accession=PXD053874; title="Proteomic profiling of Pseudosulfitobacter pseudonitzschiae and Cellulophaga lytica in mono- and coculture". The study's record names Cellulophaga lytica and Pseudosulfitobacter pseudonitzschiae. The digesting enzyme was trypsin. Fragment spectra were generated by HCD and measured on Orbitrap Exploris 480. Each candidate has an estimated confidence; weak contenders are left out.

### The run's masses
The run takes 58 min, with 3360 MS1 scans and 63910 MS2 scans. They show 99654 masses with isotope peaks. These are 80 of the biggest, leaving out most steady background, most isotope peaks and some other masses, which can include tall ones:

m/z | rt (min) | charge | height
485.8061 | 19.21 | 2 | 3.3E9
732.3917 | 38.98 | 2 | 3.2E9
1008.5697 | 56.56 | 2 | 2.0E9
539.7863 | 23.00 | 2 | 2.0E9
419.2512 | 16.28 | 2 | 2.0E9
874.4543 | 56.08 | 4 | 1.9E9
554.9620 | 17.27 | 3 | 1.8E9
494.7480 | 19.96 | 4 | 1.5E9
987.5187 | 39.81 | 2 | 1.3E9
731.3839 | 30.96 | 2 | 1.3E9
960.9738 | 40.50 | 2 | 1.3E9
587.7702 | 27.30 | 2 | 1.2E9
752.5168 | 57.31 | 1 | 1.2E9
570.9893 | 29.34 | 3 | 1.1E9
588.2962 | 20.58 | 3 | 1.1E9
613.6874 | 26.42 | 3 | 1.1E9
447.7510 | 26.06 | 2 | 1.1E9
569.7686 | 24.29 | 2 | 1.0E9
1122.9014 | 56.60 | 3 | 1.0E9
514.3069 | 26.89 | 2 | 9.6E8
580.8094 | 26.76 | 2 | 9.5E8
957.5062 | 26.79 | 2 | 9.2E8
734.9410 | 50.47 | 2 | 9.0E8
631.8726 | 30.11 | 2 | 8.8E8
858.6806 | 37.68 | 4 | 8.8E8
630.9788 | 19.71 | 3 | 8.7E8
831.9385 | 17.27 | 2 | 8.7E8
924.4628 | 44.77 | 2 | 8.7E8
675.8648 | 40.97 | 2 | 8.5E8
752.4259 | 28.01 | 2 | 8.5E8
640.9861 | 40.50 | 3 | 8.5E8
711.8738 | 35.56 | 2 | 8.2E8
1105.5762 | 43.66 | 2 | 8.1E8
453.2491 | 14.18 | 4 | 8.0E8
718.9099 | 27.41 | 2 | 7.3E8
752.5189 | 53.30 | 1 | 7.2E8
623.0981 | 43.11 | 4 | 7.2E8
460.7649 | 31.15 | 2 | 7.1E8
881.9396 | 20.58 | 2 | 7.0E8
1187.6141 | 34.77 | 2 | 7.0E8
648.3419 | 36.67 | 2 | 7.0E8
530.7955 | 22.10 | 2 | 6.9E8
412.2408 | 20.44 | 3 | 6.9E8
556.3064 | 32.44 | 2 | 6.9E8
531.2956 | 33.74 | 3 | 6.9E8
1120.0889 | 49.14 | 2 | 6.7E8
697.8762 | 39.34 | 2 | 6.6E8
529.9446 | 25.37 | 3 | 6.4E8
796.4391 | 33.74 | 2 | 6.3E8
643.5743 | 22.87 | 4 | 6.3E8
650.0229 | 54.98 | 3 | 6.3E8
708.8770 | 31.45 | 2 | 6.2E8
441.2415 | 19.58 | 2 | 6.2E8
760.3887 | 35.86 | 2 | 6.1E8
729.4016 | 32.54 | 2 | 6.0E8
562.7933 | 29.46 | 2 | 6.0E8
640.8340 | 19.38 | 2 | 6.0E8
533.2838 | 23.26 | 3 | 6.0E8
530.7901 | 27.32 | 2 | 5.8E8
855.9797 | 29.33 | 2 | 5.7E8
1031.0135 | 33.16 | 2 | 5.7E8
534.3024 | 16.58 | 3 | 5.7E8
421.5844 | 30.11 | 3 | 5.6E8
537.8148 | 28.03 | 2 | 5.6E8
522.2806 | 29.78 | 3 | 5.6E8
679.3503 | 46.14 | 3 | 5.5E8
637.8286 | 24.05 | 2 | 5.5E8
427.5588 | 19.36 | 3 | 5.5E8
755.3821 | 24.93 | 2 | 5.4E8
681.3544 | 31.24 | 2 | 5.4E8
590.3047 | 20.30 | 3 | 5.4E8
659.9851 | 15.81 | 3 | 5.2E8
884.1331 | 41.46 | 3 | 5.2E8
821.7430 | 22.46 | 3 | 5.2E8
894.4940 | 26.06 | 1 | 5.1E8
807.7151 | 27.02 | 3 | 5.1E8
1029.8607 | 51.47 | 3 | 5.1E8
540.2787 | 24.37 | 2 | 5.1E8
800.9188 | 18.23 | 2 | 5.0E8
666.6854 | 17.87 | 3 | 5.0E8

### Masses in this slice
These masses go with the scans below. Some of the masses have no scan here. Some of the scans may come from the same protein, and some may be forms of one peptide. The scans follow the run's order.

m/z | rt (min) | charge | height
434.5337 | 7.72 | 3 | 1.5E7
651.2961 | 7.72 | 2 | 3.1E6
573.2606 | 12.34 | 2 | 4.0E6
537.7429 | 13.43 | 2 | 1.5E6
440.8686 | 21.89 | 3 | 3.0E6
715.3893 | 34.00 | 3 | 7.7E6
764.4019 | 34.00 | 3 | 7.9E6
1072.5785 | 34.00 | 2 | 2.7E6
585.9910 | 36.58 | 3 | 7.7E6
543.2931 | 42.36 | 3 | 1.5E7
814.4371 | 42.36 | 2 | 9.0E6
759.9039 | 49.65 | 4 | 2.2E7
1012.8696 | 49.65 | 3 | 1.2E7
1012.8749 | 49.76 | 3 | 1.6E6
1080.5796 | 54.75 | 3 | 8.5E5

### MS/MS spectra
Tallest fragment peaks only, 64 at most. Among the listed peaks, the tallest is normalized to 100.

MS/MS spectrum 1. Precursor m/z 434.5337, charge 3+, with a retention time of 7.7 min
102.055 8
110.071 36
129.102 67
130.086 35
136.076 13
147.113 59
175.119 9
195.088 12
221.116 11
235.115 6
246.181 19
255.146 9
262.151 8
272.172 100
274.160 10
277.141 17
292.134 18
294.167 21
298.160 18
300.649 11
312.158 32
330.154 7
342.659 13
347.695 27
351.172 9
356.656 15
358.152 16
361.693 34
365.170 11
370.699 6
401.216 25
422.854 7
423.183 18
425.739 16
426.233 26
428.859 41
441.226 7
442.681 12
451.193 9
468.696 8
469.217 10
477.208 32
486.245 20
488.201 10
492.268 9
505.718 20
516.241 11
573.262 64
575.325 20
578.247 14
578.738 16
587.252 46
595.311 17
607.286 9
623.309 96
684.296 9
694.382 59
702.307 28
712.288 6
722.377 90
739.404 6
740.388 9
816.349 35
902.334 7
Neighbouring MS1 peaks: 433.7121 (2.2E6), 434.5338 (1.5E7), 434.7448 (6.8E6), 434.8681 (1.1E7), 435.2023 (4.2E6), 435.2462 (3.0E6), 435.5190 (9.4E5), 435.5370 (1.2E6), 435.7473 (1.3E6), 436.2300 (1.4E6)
Shortlist: {"KYGHNEGDEPR": "almost certain"}
From: oxoglutarate dehydrogenase (succinyl-transferring) (Celly_1820, F0RC09)
Marked peaks:
* 272.17 = y2
* 573.26 = y5
* 587.25 = y10++
* 428.86 = p-NH3+++
* 110.07 = imm H
* 816.35 = y7
* 477.21 = y8++
* 702.31 = y6
* 401.22 = y3
* 505.72 = y9++
* 486.25 = b4
* 292.13 = b5-NH3++
* 358.15 = YGH internal
* 578.74 = y10-NH3++
* 356.66 = b6-NH3++
* 578.25 = y10-H2O++
* 136.08 = imm Y
* 195.09 = GH internal
* 442.68 = b8-NH3++
* 516.24 = y4
* 365.17 = b6++
* 300.65 = b5++
* 469.22 = b4-NH3
* 684.30 = y6-H2O
* 255.15 = y2-NH3
* 175.12 = y1
* 451.19 = b8++
* 468.70 = y8-NH3++
* 102.06 = imm E
* 235.12 = b4-NH3++
Another precursor seems to contribute: HRPTMVK [z=2] - y1 147.11, y2 246.18, b2 294.17, b4 492.27, y5 575.33, b5 623.31, b6 722.38

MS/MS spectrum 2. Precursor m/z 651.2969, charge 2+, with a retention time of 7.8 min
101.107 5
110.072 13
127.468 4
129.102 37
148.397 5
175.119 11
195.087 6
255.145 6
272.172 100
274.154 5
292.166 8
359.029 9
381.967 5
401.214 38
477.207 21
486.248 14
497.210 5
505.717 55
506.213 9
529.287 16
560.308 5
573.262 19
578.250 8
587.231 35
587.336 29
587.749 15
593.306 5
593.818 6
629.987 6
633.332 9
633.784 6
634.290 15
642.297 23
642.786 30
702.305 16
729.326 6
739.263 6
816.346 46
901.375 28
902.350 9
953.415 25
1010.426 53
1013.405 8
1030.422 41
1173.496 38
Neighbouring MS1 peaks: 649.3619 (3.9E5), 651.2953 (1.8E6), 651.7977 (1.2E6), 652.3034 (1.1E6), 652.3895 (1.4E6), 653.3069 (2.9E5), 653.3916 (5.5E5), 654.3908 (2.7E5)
The same neutral mass as scan 1, in a different charge state and at about the same time. Shared peaks include that scan's y1, y2, y3, y5, y6, y7, y8++ and y9++.
Shortlist: {"KYGHNEGDEPR": "almost certain"}
From: oxoglutarate dehydrogenase (succinyl-transferring) (Celly_1820, F0RC09)
Marked peaks:
* 272.17 = y2
* 505.72 = y9++
* 1010.43 = y9
* 816.35 = y7
* 1030.42 = b9
* 401.21 = y3
* 1173.50 = y10
* 642.79 = p-NH3++
* 901.38 = b8
* 953.42 = y8
* 642.30 = p-H2O++
* 477.21 = y8++
* 573.26 = y5
* 702.31 = y6
* 486.25 = b4
* 110.07 = imm H
* 175.12 = y1
* 292.17 = b2
* 578.25 = y10-H2O++
* 1013.41 = b9-NH3
* 729.33 = b6
* 195.09 = GH internal
* 255.15 = y2-NH3
* 101.11 = a1
* 497.21 = y9-NH3++
* 274.15 = b2-H2O

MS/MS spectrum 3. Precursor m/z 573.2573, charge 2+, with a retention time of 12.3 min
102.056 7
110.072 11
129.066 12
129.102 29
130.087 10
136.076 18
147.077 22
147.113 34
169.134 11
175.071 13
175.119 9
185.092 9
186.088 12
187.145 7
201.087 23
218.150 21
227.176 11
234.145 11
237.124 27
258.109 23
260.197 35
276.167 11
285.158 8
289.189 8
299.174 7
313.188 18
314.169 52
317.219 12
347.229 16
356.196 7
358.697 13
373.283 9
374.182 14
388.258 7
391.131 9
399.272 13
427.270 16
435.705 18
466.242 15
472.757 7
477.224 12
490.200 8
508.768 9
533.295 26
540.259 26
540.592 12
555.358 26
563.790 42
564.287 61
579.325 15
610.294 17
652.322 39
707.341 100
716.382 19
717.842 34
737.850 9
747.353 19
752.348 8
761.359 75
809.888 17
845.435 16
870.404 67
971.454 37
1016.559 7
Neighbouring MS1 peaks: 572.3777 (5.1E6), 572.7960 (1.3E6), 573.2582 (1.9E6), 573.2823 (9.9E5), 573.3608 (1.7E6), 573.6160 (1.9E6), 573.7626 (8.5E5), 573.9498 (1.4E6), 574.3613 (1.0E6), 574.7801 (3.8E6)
Shortlist: {"SSTYC[+71.0371]TDVAK": "highly likely"}
From: oxoglutarate dehydrogenase (succinyl-transferring) (Celly_1820, F0RC09)
Marked peaks:
* 707.34 = y6
* 870.40 = y7
* 971.45 = y8
* 147.11 = y1
* 129.10 = y1-H2O
* 533.30 = y5
* 258.11 = b3-H2O
* 147.08 = a2
* 218.15 = y2
* 435.71 = y7++
* 136.08 = imm Y
* 175.07 = b2
* 477.22 = y8-H2O++
* 317.22 = y3
* 130.09 = y1-NH3
* 391.13 = C[+71.0371]TD internal
* 490.20 = C[+71.0371]TDV internal

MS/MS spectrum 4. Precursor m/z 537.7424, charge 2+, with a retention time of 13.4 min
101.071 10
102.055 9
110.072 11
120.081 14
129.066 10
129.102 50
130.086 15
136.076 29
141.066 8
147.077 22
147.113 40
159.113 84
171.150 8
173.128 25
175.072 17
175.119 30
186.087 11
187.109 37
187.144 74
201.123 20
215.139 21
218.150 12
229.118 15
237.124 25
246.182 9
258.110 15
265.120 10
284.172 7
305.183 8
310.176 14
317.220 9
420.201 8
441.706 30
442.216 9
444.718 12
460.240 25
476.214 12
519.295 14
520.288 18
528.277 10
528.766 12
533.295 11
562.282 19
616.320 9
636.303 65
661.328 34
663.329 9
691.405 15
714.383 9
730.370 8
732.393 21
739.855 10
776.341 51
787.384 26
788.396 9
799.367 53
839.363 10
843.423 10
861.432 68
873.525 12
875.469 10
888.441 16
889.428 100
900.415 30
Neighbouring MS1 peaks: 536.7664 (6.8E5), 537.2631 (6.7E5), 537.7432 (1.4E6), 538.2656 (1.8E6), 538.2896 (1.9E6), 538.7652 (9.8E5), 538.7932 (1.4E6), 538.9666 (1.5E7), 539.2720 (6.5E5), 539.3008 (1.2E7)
Relative to scan 3, this peptide measures about 71.03 Da lighter. Recurring here: that scan's b2, y1, y2, y3 and y5. Moved by the same mass: that scan's y6 to 636.30, y7 to 799.37, y8 to 900.42.
Shortlist: {"SSTYCTDVAK": "highly likely"}
From: oxoglutarate dehydrogenase (succinyl-transferring) (Celly_1820, F0RC09)
Marked peaks:
* 636.30 = y6
* 799.37 = y7
* 129.10 = y1-H2O
* 147.11 = y1
* 441.71 = y8-H2O++
* 900.42 = y8
* 136.08 = imm Y
* 147.08 = a2
* 201.12 = y2-NH3
* 175.07 = b2
* 130.09 = y1-NH3
* 258.11 = b3-H2O
* 218.15 = y2
* 533.30 = y5
* 317.22 = y3

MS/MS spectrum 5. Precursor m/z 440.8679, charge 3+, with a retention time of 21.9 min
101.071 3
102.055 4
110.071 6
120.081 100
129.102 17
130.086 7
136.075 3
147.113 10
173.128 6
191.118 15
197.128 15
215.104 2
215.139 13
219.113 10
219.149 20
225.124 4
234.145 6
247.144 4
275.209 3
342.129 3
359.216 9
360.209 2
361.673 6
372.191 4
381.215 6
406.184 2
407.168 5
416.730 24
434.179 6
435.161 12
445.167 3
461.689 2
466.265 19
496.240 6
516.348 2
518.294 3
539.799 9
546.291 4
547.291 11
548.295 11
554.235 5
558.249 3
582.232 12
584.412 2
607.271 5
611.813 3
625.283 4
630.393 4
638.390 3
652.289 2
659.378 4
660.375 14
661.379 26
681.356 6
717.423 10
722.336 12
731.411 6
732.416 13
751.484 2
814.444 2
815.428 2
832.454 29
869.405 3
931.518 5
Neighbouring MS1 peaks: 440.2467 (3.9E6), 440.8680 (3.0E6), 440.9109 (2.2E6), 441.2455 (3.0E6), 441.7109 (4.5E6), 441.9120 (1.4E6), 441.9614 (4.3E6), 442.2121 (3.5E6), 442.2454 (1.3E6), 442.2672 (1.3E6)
Shortlist: {"QDAHFPEDFSK": "almost certain"}
From: oxoglutarate dehydrogenase (succinyl-transferring) (Celly_1820, F0RC09)
Marked peaks:
* 120.08 = imm F
* 129.10 = y1-H2O
* 582.23 = b5-NH3
* 722.34 = y6
* 435.16 = b4-NH3
* 147.11 = y1
* 130.09 = y1-NH3
* 496.24 = y4
* 434.18 = b4-H2O
* 361.67 = y6++
* 110.07 = imm H
* 381.22 = y3
* 234.15 = y2
* 607.27 = y5-H2O
* 625.28 = y5
* 102.06 = imm E
* 869.41 = y7
* 101.07 = a1
* 342.13 = PED internal
* 461.69 = b8-H2O++
Another precursor seems to contribute: ELFVDSNQLKK [z=3] - y2 275.21, y4 516.35, y5 630.39, y6 717.42, y7 832.45, y8 931.52

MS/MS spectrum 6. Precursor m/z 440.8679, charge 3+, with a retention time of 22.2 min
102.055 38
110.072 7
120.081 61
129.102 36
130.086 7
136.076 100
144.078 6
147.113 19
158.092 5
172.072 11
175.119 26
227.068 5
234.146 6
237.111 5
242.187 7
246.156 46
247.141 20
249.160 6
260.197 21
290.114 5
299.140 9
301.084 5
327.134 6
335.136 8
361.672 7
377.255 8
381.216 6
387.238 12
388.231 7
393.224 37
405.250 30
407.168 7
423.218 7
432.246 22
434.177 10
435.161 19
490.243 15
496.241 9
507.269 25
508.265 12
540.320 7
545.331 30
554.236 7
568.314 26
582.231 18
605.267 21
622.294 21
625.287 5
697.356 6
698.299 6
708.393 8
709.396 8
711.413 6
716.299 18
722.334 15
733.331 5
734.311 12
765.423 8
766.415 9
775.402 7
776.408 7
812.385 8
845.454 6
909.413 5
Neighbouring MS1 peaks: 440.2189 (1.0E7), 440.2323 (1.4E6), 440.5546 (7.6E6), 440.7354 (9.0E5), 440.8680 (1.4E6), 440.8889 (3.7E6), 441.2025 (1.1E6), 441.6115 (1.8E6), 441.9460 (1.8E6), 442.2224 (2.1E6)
The same precursor as scan 5 and at about the same time. Recurring here: scan 5's y1, y2, y3, y4, y5, y6 and y6++.
Shortlist: {"QDAHFPEDFSK": "almost certain"}
From: oxoglutarate dehydrogenase (succinyl-transferring) (Celly_1820, F0RC09)
Marked peaks:
* 120.08 = imm F
* 102.06 = imm E
* 129.10 = y1-H2O
* 435.16 = b4-NH3
* 147.11 = y1
* 582.23 = b5-NH3
* 722.33 = y6
* 434.18 = b4-H2O
* 496.24 = y4
* 361.67 = y6++
* 130.09 = y1-NH3
* 110.07 = imm H
* 381.22 = y3
* 234.15 = y2
* 625.29 = y5
* 227.07 = b2-NH3
Another precursor seems to contribute: KLYYEDNFAR [z=3] - y1 175.12, b2 242.19, y2 246.16, y3 393.22, b3 405.25, y4 507.27, b4 568.31, y5 622.29, b5 697.36, b6 812.39

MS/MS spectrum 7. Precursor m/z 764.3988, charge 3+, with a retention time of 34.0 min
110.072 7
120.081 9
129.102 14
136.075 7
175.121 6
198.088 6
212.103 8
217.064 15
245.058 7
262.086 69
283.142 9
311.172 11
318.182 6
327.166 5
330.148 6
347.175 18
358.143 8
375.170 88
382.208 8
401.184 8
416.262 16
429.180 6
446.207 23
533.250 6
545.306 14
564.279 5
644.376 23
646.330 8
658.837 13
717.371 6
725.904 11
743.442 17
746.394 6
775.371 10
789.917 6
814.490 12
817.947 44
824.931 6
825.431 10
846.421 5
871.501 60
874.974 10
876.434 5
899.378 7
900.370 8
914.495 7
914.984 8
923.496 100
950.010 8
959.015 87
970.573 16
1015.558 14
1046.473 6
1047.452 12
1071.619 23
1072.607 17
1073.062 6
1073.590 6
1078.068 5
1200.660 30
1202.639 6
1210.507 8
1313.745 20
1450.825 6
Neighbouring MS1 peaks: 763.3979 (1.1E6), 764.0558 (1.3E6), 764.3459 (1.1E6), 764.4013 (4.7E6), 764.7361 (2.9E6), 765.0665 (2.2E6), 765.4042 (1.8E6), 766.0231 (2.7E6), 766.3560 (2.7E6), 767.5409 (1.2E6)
Shortlist: {"M(ox)NIAPNPSHLETVGAVVEGIAR": "almost certain"}
From: oxoglutarate dehydrogenase (succinyl-transferring) (Celly_1820, F0RC09)
Marked peaks:
* 923.50 = y18++
* 375.17 = b3
* 959.02 = y19++
* 262.09 = b2
* 871.50 = y9
* 817.95 = y16++
* 1200.66 = y12
* 644.38 = y6
* 1071.62 = y11
* 446.21 = b4
* 1313.75 = y13
* 347.18 = a3
* 743.44 = y7
* 970.57 = y10
* 416.26 = y4
* 545.31 = y5
* 1015.56 = y20++
* 311.17 = b3-CH4SO
* 725.90 = y14++
* 874.97 = y17++
* 283.14 = APN internal
* 358.14 = b3-NH3
* 646.33 = PNPSHL internal
* 914.98 = y18-NH3++
* 950.01 = y19-H2O++
* 382.21 = b4-CH4SO
* 212.10 = PN internal
* 245.06 = b2-NH3
* 914.50 = y18-H2O++
* 110.07 = imm H
* 533.25 = PNPSH internal
* 175.12 = y1
* 198.09 = b2-CH4SO
* 429.18 = b4-NH3
* 564.28 = PSHLE internal

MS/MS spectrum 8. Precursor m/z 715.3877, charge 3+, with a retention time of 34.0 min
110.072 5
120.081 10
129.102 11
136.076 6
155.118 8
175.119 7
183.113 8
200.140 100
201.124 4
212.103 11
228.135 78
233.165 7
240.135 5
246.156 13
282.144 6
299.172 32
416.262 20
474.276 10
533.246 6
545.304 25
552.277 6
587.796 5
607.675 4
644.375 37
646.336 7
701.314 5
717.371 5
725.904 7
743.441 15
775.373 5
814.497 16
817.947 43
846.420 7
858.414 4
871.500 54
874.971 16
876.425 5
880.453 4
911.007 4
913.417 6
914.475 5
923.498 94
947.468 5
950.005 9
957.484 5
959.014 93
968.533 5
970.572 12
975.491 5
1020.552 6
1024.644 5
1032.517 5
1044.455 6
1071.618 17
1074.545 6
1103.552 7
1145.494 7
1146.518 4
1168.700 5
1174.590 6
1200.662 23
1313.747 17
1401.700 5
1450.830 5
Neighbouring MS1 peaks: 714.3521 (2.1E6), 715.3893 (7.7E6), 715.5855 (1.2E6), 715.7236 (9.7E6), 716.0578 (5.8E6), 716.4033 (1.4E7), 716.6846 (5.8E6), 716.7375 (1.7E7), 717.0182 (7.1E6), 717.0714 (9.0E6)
Against scan 7, this peptide measures about 147.03 Da lighter. The two peak together, so the shorter may have broken off the longer in the ion source. Recurring here: scan 7's y11, y12, y13, y14++, y16++, y17++, y18++ and y19++. Moved by the same mass: scan 7's b3 to 228.14 (b2 here), b4 to 299.17 (b3 here).
Shortlist: {"NIAPNPSHLETVGAVVEGIAR": "almost certain"}
From: oxoglutarate dehydrogenase (succinyl-transferring) (Celly_1820, F0RC09)
Marked peaks:
* 200.14 = a2
* 923.50 = y18++
* 959.01 = y19++
* 228.14 = b2
* 871.50 = y9
* 817.95 = y16++
* 644.38 = y6
* 299.17 = b3
* 545.30 = y5
* 1200.66 = y12
* 416.26 = y4
* 1071.62 = y11
* 1313.75 = y13
* 874.97 = y17++
* 743.44 = y7
* 246.16 = y2
* 970.57 = y10
* 212.10 = PN internal
* 950.01 = b19++
* 183.11 = TV-H2O internal
* 646.34 = PNPSHL internal
* 725.90 = y14++
* 175.12 = y1
* 533.25 = PNPSH internal
* 282.14 = b3-NH3
* 1174.59 = b11
* 110.07 = imm H
* 587.80 = b11++
* 1401.70 = b14
* 201.12 = TV internal

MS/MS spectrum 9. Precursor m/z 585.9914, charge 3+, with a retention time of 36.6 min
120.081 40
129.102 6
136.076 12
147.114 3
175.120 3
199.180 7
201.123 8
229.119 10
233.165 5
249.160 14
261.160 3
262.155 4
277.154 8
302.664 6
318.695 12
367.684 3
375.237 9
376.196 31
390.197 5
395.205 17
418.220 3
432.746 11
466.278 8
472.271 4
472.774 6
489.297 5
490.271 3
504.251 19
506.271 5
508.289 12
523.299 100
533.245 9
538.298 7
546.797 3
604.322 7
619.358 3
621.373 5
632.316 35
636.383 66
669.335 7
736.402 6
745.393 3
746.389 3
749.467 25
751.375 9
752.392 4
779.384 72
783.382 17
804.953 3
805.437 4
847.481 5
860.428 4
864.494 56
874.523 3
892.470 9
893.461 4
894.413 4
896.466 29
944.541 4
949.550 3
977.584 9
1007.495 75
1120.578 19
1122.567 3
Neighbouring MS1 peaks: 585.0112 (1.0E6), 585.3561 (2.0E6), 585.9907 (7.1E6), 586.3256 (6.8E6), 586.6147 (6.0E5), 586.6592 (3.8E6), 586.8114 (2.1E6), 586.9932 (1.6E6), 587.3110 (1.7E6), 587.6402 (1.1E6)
Shortlist: {"FNRDVFIDLLGYRK": "almost certain"}
From: oxoglutarate dehydrogenase (succinyl-transferring) (Celly_1820, F0RC09)
Marked peaks:
* 523.30 = y4
* 1007.50 = b8
* 779.38 = b6
* 636.38 = y5
* 864.49 = y7
* 120.08 = imm F
* 632.32 = b5
* 749.47 = y6
* 1120.58 = b9
* 504.25 = b8++
* 136.08 = imm Y
* 318.70 = y5++
* 432.75 = y7++
* 229.12 = ID internal
* 375.24 = y6++
* 977.58 = y8
* 533.25 = b4
* 892.47 = b7
* 466.28 = y3
* 201.12 = ID-CO internal
* 604.32 = a5
* 129.10 = y1-H2O
* 390.20 = b6++
* 506.27 = y4-NH3
* 233.17 = FI-CO internal
* 489.30 = y8++
* 262.16 = y4++
* 619.36 = y5-NH3
* 418.22 = b3
* 261.16 = FI internal
* 147.11 = y1
* 804.95 = y13++

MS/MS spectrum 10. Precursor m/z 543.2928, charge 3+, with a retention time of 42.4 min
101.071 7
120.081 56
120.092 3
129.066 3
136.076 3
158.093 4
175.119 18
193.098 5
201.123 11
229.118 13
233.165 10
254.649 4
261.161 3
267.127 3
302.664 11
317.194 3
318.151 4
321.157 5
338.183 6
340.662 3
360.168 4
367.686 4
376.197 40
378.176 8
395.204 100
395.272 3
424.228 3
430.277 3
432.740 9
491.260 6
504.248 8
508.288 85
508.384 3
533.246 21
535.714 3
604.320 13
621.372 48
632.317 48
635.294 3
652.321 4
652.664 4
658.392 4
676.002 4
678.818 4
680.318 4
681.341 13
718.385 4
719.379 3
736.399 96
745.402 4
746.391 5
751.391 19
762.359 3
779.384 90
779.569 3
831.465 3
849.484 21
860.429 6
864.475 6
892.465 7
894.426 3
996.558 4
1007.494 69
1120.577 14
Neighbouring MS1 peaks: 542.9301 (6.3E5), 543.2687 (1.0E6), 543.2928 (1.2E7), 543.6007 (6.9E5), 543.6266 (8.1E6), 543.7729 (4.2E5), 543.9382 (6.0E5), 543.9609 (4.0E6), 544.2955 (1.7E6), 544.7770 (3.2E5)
Relative to scan 9, this peptide measures about 128.10 Da lighter. The peaks in common include that scan's b4, b5, b6, b7, b8, b8++ and b9. Shifted by that mass, divided by the ion's charge: that scan's y3 to 338.18 (y2 here), y4 to 395.20 (y3 here), y5 to 508.29 (y4 here), y5++ to 254.65 (y4++ here), y6 to 621.37 (y5 here).
Shortlist: {"FNRDVFIDLLGYR": "almost certain"}
From: oxoglutarate dehydrogenase (succinyl-transferring) (Celly_1820, F0RC09)
Marked peaks:
* 395.20 = y3
* 736.40 = y6
* 779.38 = b6
* 508.29 = y4
* 1007.49 = b8
* 120.08 = imm F
* 632.32 = b5
* 621.37 = y5
* 849.48 = y7
* 533.25 = b4
* 751.39 = a6
* 175.12 = y1
* 1120.58 = b9
* 604.32 = a5
* 229.12 = ID internal
* 201.12 = ID-CO internal
* 233.17 = FI-CO internal
* 378.18 = y3-NH3
* 504.25 = b8++
* 892.47 = b7
* 338.18 = y2
* 491.26 = y4-NH3
* 864.48 = a7
* 321.16 = y2-NH3
* 996.56 = y8
* 158.09 = y1-NH3
* 718.39 = y6-H2O
* 254.65 = y4++
* 136.08 = imm Y
* 762.36 = b6-NH3
* 267.13 = b4++
* 261.16 = FI internal
* 719.38 = y6-NH3
* 831.47 = y7-H2O

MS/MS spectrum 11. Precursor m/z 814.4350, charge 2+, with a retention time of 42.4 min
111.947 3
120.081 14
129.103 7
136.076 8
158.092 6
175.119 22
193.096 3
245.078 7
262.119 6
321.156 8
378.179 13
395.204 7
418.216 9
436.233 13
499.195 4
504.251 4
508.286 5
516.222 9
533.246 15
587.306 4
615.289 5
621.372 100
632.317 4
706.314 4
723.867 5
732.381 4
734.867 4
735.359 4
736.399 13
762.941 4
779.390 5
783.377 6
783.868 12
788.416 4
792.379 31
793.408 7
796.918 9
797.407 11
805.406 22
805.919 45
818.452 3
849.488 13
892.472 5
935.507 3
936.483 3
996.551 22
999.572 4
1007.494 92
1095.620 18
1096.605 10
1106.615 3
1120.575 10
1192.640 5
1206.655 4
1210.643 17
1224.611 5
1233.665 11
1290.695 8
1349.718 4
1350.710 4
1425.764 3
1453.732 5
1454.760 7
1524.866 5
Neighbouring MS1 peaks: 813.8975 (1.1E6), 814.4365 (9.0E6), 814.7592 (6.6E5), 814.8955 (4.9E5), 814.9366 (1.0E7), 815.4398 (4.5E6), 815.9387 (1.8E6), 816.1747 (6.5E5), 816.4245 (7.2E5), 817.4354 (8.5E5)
Same neutral mass as scan 10, in a different charge state and at about the same time. Shared peaks include that scan's b9, y1, y3, y4, y5, y6, y7 and y8.
Shortlist: {"FNRDVFIDLLGYR": "almost certain"}
From: oxoglutarate dehydrogenase (succinyl-transferring) (Celly_1820, F0RC09)
Marked peaks:
* 621.37 = y5
* 1007.49 = b8
* 805.92 = p-NH3++
* 996.55 = y8
* 175.12 = y1
* 1095.62 = y9
* 1210.64 = y10
* 533.25 = b4
* 120.08 = imm F
* 736.40 = y6
* 849.49 = y7
* 378.18 = y3-NH3
* 1233.67 = b10
* 1120.58 = b9
* 418.22 = b3
* 516.22 = b4-NH3
* 136.08 = imm Y
* 1290.70 = b11
* 321.16 = y2-NH3
* 395.20 = y3
* 262.12 = b2
* 158.09 = y1-NH3
* 1453.73 = b12
* 779.39 = b6
* 508.29 = y4
* 892.47 = b7
* 1192.64 = y10-H2O
* 615.29 = b5-NH3
* 632.32 = b5
* 732.38 = y12-NH3++
* 504.25 = b8++
* 1349.72 = y11-NH3

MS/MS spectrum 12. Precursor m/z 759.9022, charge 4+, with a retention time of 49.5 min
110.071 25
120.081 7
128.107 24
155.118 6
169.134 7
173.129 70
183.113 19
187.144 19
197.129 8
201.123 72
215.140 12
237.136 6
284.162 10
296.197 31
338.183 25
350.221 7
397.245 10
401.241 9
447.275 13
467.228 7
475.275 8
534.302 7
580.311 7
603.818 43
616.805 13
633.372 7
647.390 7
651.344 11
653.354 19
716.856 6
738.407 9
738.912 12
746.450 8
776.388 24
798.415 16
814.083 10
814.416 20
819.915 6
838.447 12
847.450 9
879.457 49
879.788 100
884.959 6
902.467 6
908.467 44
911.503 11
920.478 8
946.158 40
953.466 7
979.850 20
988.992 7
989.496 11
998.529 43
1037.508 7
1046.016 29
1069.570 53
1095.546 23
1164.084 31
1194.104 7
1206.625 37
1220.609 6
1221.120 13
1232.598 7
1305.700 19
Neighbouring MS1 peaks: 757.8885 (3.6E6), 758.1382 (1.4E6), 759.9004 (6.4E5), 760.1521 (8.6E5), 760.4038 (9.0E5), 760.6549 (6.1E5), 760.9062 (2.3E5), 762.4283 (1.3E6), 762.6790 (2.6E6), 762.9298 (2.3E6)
Shortlist: {"VTLSPVLHVNADDAEAVVHASLFALEYR": "almost certain"}
From: oxoglutarate dehydrogenase (succinyl-transferring) (Celly_1820, F0RC09)
Marked peaks:
* 879.79 = y24+++ M+1
* 201.12 = b2
* 173.13 = a2
* 1069.57 = y9
* 879.46 = y24+++
* 908.47 = y25+++
* 998.53 = y8
* 603.82 = y10++
* 946.16 = y26+++
* 1206.63 = y10
* 296.20 = b3-H2O
* 1164.08 = y21++
* 1046.02 = y19++
* 110.07 = imm H
* 338.18 = y2
* 776.39 = y21+++
* 1095.55 = y20++
* 979.85 = y27+++
* 814.42 = y22+++ M+1
* 653.35 = y11++
* 183.11 = b2-H2O
* 1305.70 = y11
* 187.14 = TL-CO internal
* 798.42 = y6
* 1221.12 = y22++ M+1
* 447.28 = PVLH internal
* 738.91 = y13++ M+1
* 215.14 = TL internal
* 838.45 = y15++
* 989.50 = y18++ M+1
* 651.34 = y5
* 911.50 = y7
* 397.25 = LSPV internal
* 814.08 = y22+++
* 284.16 = SPV internal
* 401.24 = b4
* 738.41 = y13++
* 197.13 = PV internal
* 169.13 = PV-CO internal
* 580.31 = y4
* 350.22 = VLH internal
* 467.23 = y3
* 1037.51 = y19-NH3++
* 988.99 = y18++
* 953.47 = y17++
* 120.08 = imm F
* 237.14 = HV internal
* 1220.61 = y22++

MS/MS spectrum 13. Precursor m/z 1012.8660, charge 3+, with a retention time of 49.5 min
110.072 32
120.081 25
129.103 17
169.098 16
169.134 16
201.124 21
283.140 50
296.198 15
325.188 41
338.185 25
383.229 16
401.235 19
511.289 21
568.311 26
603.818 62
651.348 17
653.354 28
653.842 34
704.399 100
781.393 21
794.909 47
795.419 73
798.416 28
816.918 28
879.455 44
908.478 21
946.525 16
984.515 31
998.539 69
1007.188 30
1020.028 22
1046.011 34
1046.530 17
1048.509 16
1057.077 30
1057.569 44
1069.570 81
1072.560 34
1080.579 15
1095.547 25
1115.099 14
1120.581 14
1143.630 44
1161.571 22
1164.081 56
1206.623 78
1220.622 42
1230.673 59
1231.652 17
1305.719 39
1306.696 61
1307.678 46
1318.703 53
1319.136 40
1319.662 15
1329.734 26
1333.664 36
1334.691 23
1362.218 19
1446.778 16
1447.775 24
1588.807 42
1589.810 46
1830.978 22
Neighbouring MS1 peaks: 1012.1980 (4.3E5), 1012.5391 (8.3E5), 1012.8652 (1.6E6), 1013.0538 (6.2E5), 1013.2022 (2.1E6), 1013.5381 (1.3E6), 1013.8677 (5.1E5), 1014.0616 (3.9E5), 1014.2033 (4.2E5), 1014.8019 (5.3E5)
Same neutral mass as scan 12, in a different charge state and at about the same time. The peaks in common include that scan's y10, y10++, y11, y11++, y19++, y20++, y21++ and y22++.
Shortlist: {"VTLSPVLHVNADDAEAVVHASLFALEYR": "almost certain"}
From: oxoglutarate dehydrogenase (succinyl-transferring) (Celly_1820, F0RC09)
Marked peaks:
* 1069.57 = y9
* 1206.62 = y10
* 998.54 = y8
* 603.82 = y10++
* 1164.08 = y21++
* 1220.62 = y22++
* 1305.72 = y11
* 1046.01 = y19++
* 110.07 = imm H
* 984.52 = b19++
* 1007.19 = p-NH3+++
* 816.92 = b16++
* 653.35 = y11++
* 798.42 = y6
* 120.08 = imm F
* 1095.55 = y20++
* 338.19 = y2
* 1020.03 = b20++
* 1830.98 = b18
* 781.39 = b15++
* 201.12 = b2
* 401.24 = b4
* 1362.22 = y25++
* 651.35 = y5
* 383.23 = b4-H2O
* 296.20 = b3-H2O

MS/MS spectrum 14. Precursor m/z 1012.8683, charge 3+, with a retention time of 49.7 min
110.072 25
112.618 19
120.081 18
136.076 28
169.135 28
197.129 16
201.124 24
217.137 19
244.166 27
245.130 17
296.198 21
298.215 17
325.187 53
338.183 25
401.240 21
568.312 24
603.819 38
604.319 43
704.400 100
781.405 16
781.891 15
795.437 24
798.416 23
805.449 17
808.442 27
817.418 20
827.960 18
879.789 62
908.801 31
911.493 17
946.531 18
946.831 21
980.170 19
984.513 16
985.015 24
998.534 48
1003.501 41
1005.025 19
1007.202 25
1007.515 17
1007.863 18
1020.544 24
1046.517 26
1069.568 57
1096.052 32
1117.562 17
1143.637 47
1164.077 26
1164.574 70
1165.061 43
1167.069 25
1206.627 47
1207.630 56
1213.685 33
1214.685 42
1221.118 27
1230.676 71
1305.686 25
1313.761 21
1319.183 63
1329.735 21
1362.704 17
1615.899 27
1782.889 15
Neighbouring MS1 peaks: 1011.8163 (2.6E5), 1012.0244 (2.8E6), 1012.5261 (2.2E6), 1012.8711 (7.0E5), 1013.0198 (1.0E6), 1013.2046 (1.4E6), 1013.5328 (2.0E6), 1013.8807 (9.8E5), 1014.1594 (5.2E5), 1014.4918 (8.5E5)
Same neutral mass as scan 12, at another charge and at about the same time. The peaks in common include scan 12's y6, y7, y8, y9, y10, y10++, y11 and y21++.
Shortlist: {"VTLSPVLHVNADDAEAVVHASLFALEYR": "highly likely"}
From: oxoglutarate dehydrogenase (succinyl-transferring) (Celly_1820, F0RC09)
Marked peaks:
* 1164.57 = y21++ M+1
* 1069.57 = y9
* 1207.63 = y10 M+1
* 998.53 = y8
* 1206.63 = y10
* 604.32 = y10++ M+1
* 603.82 = y10++
* 136.08 = imm Y
* 1164.08 = y21++
* 338.18 = y2
* 110.07 = imm H
* 1305.69 = y11
* 1007.20 = p-NH3+++
* 985.02 = b19++ M+1
* 201.12 = b2
* 798.42 = y6
* 296.20 = b3-H2O
* 401.24 = b4
* 120.08 = imm F
* 911.49 = y7
* 781.41 = b15++
* 984.51 = b19++

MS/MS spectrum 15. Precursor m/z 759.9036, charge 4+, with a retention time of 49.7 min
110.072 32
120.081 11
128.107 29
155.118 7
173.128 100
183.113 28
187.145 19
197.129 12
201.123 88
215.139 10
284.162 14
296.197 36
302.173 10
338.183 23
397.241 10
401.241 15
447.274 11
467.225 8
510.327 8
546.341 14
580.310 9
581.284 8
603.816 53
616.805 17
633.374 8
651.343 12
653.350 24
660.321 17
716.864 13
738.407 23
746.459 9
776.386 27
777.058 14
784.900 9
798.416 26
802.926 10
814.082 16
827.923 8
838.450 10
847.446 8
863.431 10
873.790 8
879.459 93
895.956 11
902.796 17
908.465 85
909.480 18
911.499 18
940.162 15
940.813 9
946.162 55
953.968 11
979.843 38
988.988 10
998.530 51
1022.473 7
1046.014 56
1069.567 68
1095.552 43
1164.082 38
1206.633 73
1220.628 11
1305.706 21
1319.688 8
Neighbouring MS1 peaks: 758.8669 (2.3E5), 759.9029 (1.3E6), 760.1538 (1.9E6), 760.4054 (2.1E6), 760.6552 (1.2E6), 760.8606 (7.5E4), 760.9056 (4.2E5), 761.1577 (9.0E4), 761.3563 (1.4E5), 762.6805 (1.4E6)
The same neutral mass as scan 14, at another charge and at about the same time. Shared peaks include scan 14's y6, y7, y8, y9, y10, y10++, y11 and y21++.
Shortlist: {"VTLSPVLHVNADDAEAVVHASLFALEYR": "almost certain"}
From: oxoglutarate dehydrogenase (succinyl-transferring) (Celly_1820, F0RC09)
Marked peaks:
* 173.13 = a2
* 879.46 = y24+++
* 201.12 = b2
* 908.47 = y25+++
* 1206.63 = y10
* 1069.57 = y9
* 1046.01 = y19++
* 946.16 = y26+++
* 603.82 = y10++
* 998.53 = y8
* 1095.55 = y20++
* 979.84 = y27+++
* 1164.08 = y21++
* 296.20 = b3-H2O
* 110.07 = imm H
* 183.11 = b2-H2O
* 776.39 = y21+++
* 798.42 = y6
* 653.35 = y11++
* 338.18 = y2
* 738.41 = y13++
* 1305.71 = y11
* 187.15 = TL-CO internal
* 911.50 = y7
* 814.08 = y22+++
* 401.24 = b4
* 546.34 = PVLHV internal
* 284.16 = SPV internal
* 197.13 = PV internal
* 651.34 = y5
* 895.96 = y16++
* 120.08 = imm F
* 1220.63 = y22++
* 447.27 = PVLH internal
* 988.99 = y18++
* 838.45 = y15++
* 302.17 = TLS internal
* 215.14 = TL internal
* 802.93 = y14++
* 580.31 = y4
* 467.23 = y3

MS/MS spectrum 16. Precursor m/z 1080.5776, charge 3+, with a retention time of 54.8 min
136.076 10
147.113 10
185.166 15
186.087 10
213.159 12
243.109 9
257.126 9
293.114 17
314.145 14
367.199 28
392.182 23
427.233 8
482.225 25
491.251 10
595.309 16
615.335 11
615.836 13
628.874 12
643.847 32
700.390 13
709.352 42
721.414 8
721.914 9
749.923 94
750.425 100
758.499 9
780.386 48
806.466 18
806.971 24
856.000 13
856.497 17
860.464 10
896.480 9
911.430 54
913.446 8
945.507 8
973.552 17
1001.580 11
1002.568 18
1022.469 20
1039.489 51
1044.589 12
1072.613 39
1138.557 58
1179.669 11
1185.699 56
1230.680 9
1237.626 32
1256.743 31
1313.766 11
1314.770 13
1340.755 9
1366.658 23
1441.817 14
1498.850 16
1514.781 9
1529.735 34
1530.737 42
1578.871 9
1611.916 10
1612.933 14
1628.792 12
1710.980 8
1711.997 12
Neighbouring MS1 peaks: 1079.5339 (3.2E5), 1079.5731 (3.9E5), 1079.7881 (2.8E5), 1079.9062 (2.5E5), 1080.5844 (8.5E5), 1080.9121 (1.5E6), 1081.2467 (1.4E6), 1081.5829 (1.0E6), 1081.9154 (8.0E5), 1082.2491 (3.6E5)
Shortlist: {"VLPIVVHGDAAIAGQGLVYEVVQMANLDGYK": "almost certain"}
From: oxoglutarate dehydrogenase (succinyl-transferring) (Celly_1820, F0RC09)
Marked peaks:
* 750.43 = b16++ M+1
* 749.92 = b16++
* 1138.56 = y10
* 1185.70 = b12
* 911.43 = y8
* 1039.49 = y9
* 780.39 = y7
* 1530.74 = y13 M+1
* 709.35 = y6
* 1072.61 = b11
* 1529.74 = y13
* 1237.63 = y11
* 1256.74 = b13
* 367.20 = y3
* 482.23 = y4
* 806.97 = b17++ M+1
* 392.18 = VYE internal
* 1366.66 = y12
* 1022.47 = y9-NH3
* 806.47 = b17++
* 293.11 = YE internal
* 856.50 = b18++ M+1
* 595.31 = y5
* 1498.85 = b16
* 185.17 = a2
* 314.15 = AGQG internal
* 1441.82 = b15
* 856.00 = b18++
* 1314.77 = b14 M+1
* 1712.00 = b18 M+1
* 1628.79 = y14
* 213.16 = b2
* 628.87 = b13++
* 1313.77 = b14
* 1001.58 = b10
* 136.08 = imm Y
* 147.11 = y1
* 491.25 = VYEV internal
* 186.09 = GQ internal
* 1611.92 = b17
* 243.11 = GQG internal
* 257.13 = AGQ internal
* 721.91 = b15++ M+1
* 758.50 = b7
* 1230.68 = b24++
* 1710.98 = b18
* 721.41 = b15++

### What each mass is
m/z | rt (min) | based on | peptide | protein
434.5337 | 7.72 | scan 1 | KYGHNEGDEPR | oxoglutarate dehydrogenase (succinyl-transferring) (F0RC09)
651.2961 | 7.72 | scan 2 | KYGHNEGDEPR | oxoglutarate dehydrogenase (succinyl-transferring) (F0RC09)
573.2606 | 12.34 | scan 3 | SSTYC[+71.0371]TDVAK | oxoglutarate dehydrogenase (succinyl-transferring) (F0RC09)
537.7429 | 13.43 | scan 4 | SSTYCTDVAK | oxoglutarate dehydrogenase (succinyl-transferring) (F0RC09)
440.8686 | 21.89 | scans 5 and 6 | QDAHFPEDFSK | oxoglutarate dehydrogenase (succinyl-transferring) (F0RC09)
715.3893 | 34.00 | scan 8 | NIAPNPSHLETVGAVVEGIAR | oxoglutarate dehydrogenase (succinyl-transferring) (F0RC09)
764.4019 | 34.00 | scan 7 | M(ox)NIAPNPSHLETVGAVVEGIAR | oxoglutarate dehydrogenase (succinyl-transferring) (F0RC09)
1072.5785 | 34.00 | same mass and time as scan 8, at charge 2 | NIAPNPSHLETVGAVVEGIAR | oxoglutarate dehydrogenase (succinyl-transferring) (F0RC09)
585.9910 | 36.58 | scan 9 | FNRDVFIDLLGYRK | oxoglutarate dehydrogenase (succinyl-transferring) (F0RC09)
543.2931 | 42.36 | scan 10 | FNRDVFIDLLGYR | oxoglutarate dehydrogenase (succinyl-transferring) (F0RC09)
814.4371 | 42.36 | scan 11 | FNRDVFIDLLGYR | oxoglutarate dehydrogenase (succinyl-transferring) (F0RC09)
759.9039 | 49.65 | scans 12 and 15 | VTLSPVLHVNADDAEAVVHASLFALEYR | oxoglutarate dehydrogenase (succinyl-transferring) (F0RC09)
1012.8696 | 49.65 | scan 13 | VTLSPVLHVNADDAEAVVHASLFALEYR | oxoglutarate dehydrogenase (succinyl-transferring) (F0RC09)
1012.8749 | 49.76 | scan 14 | VTLSPVLHVNADDAEAVVHASLFALEYR | oxoglutarate dehydrogenase (succinyl-transferring) (F0RC09)
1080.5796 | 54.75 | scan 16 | VLPIVVHGDAAIAGQGLVYEVVQMANLDGYK | oxoglutarate dehydrogenase (succinyl-transferring) (F0RC09)

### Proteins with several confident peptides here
- Scans 1, 2, 3, 4, 5, 6, 7, 8, 9, 10, 11, 12, 13, 14, 15 and 16: 9 peptides of oxoglutarate dehydrogenase (succinyl-transferring) (Celly_1820, F0RC09). These scans cover residues 296-317, 320-361, 385-422 and 425-448 of its 922 residues.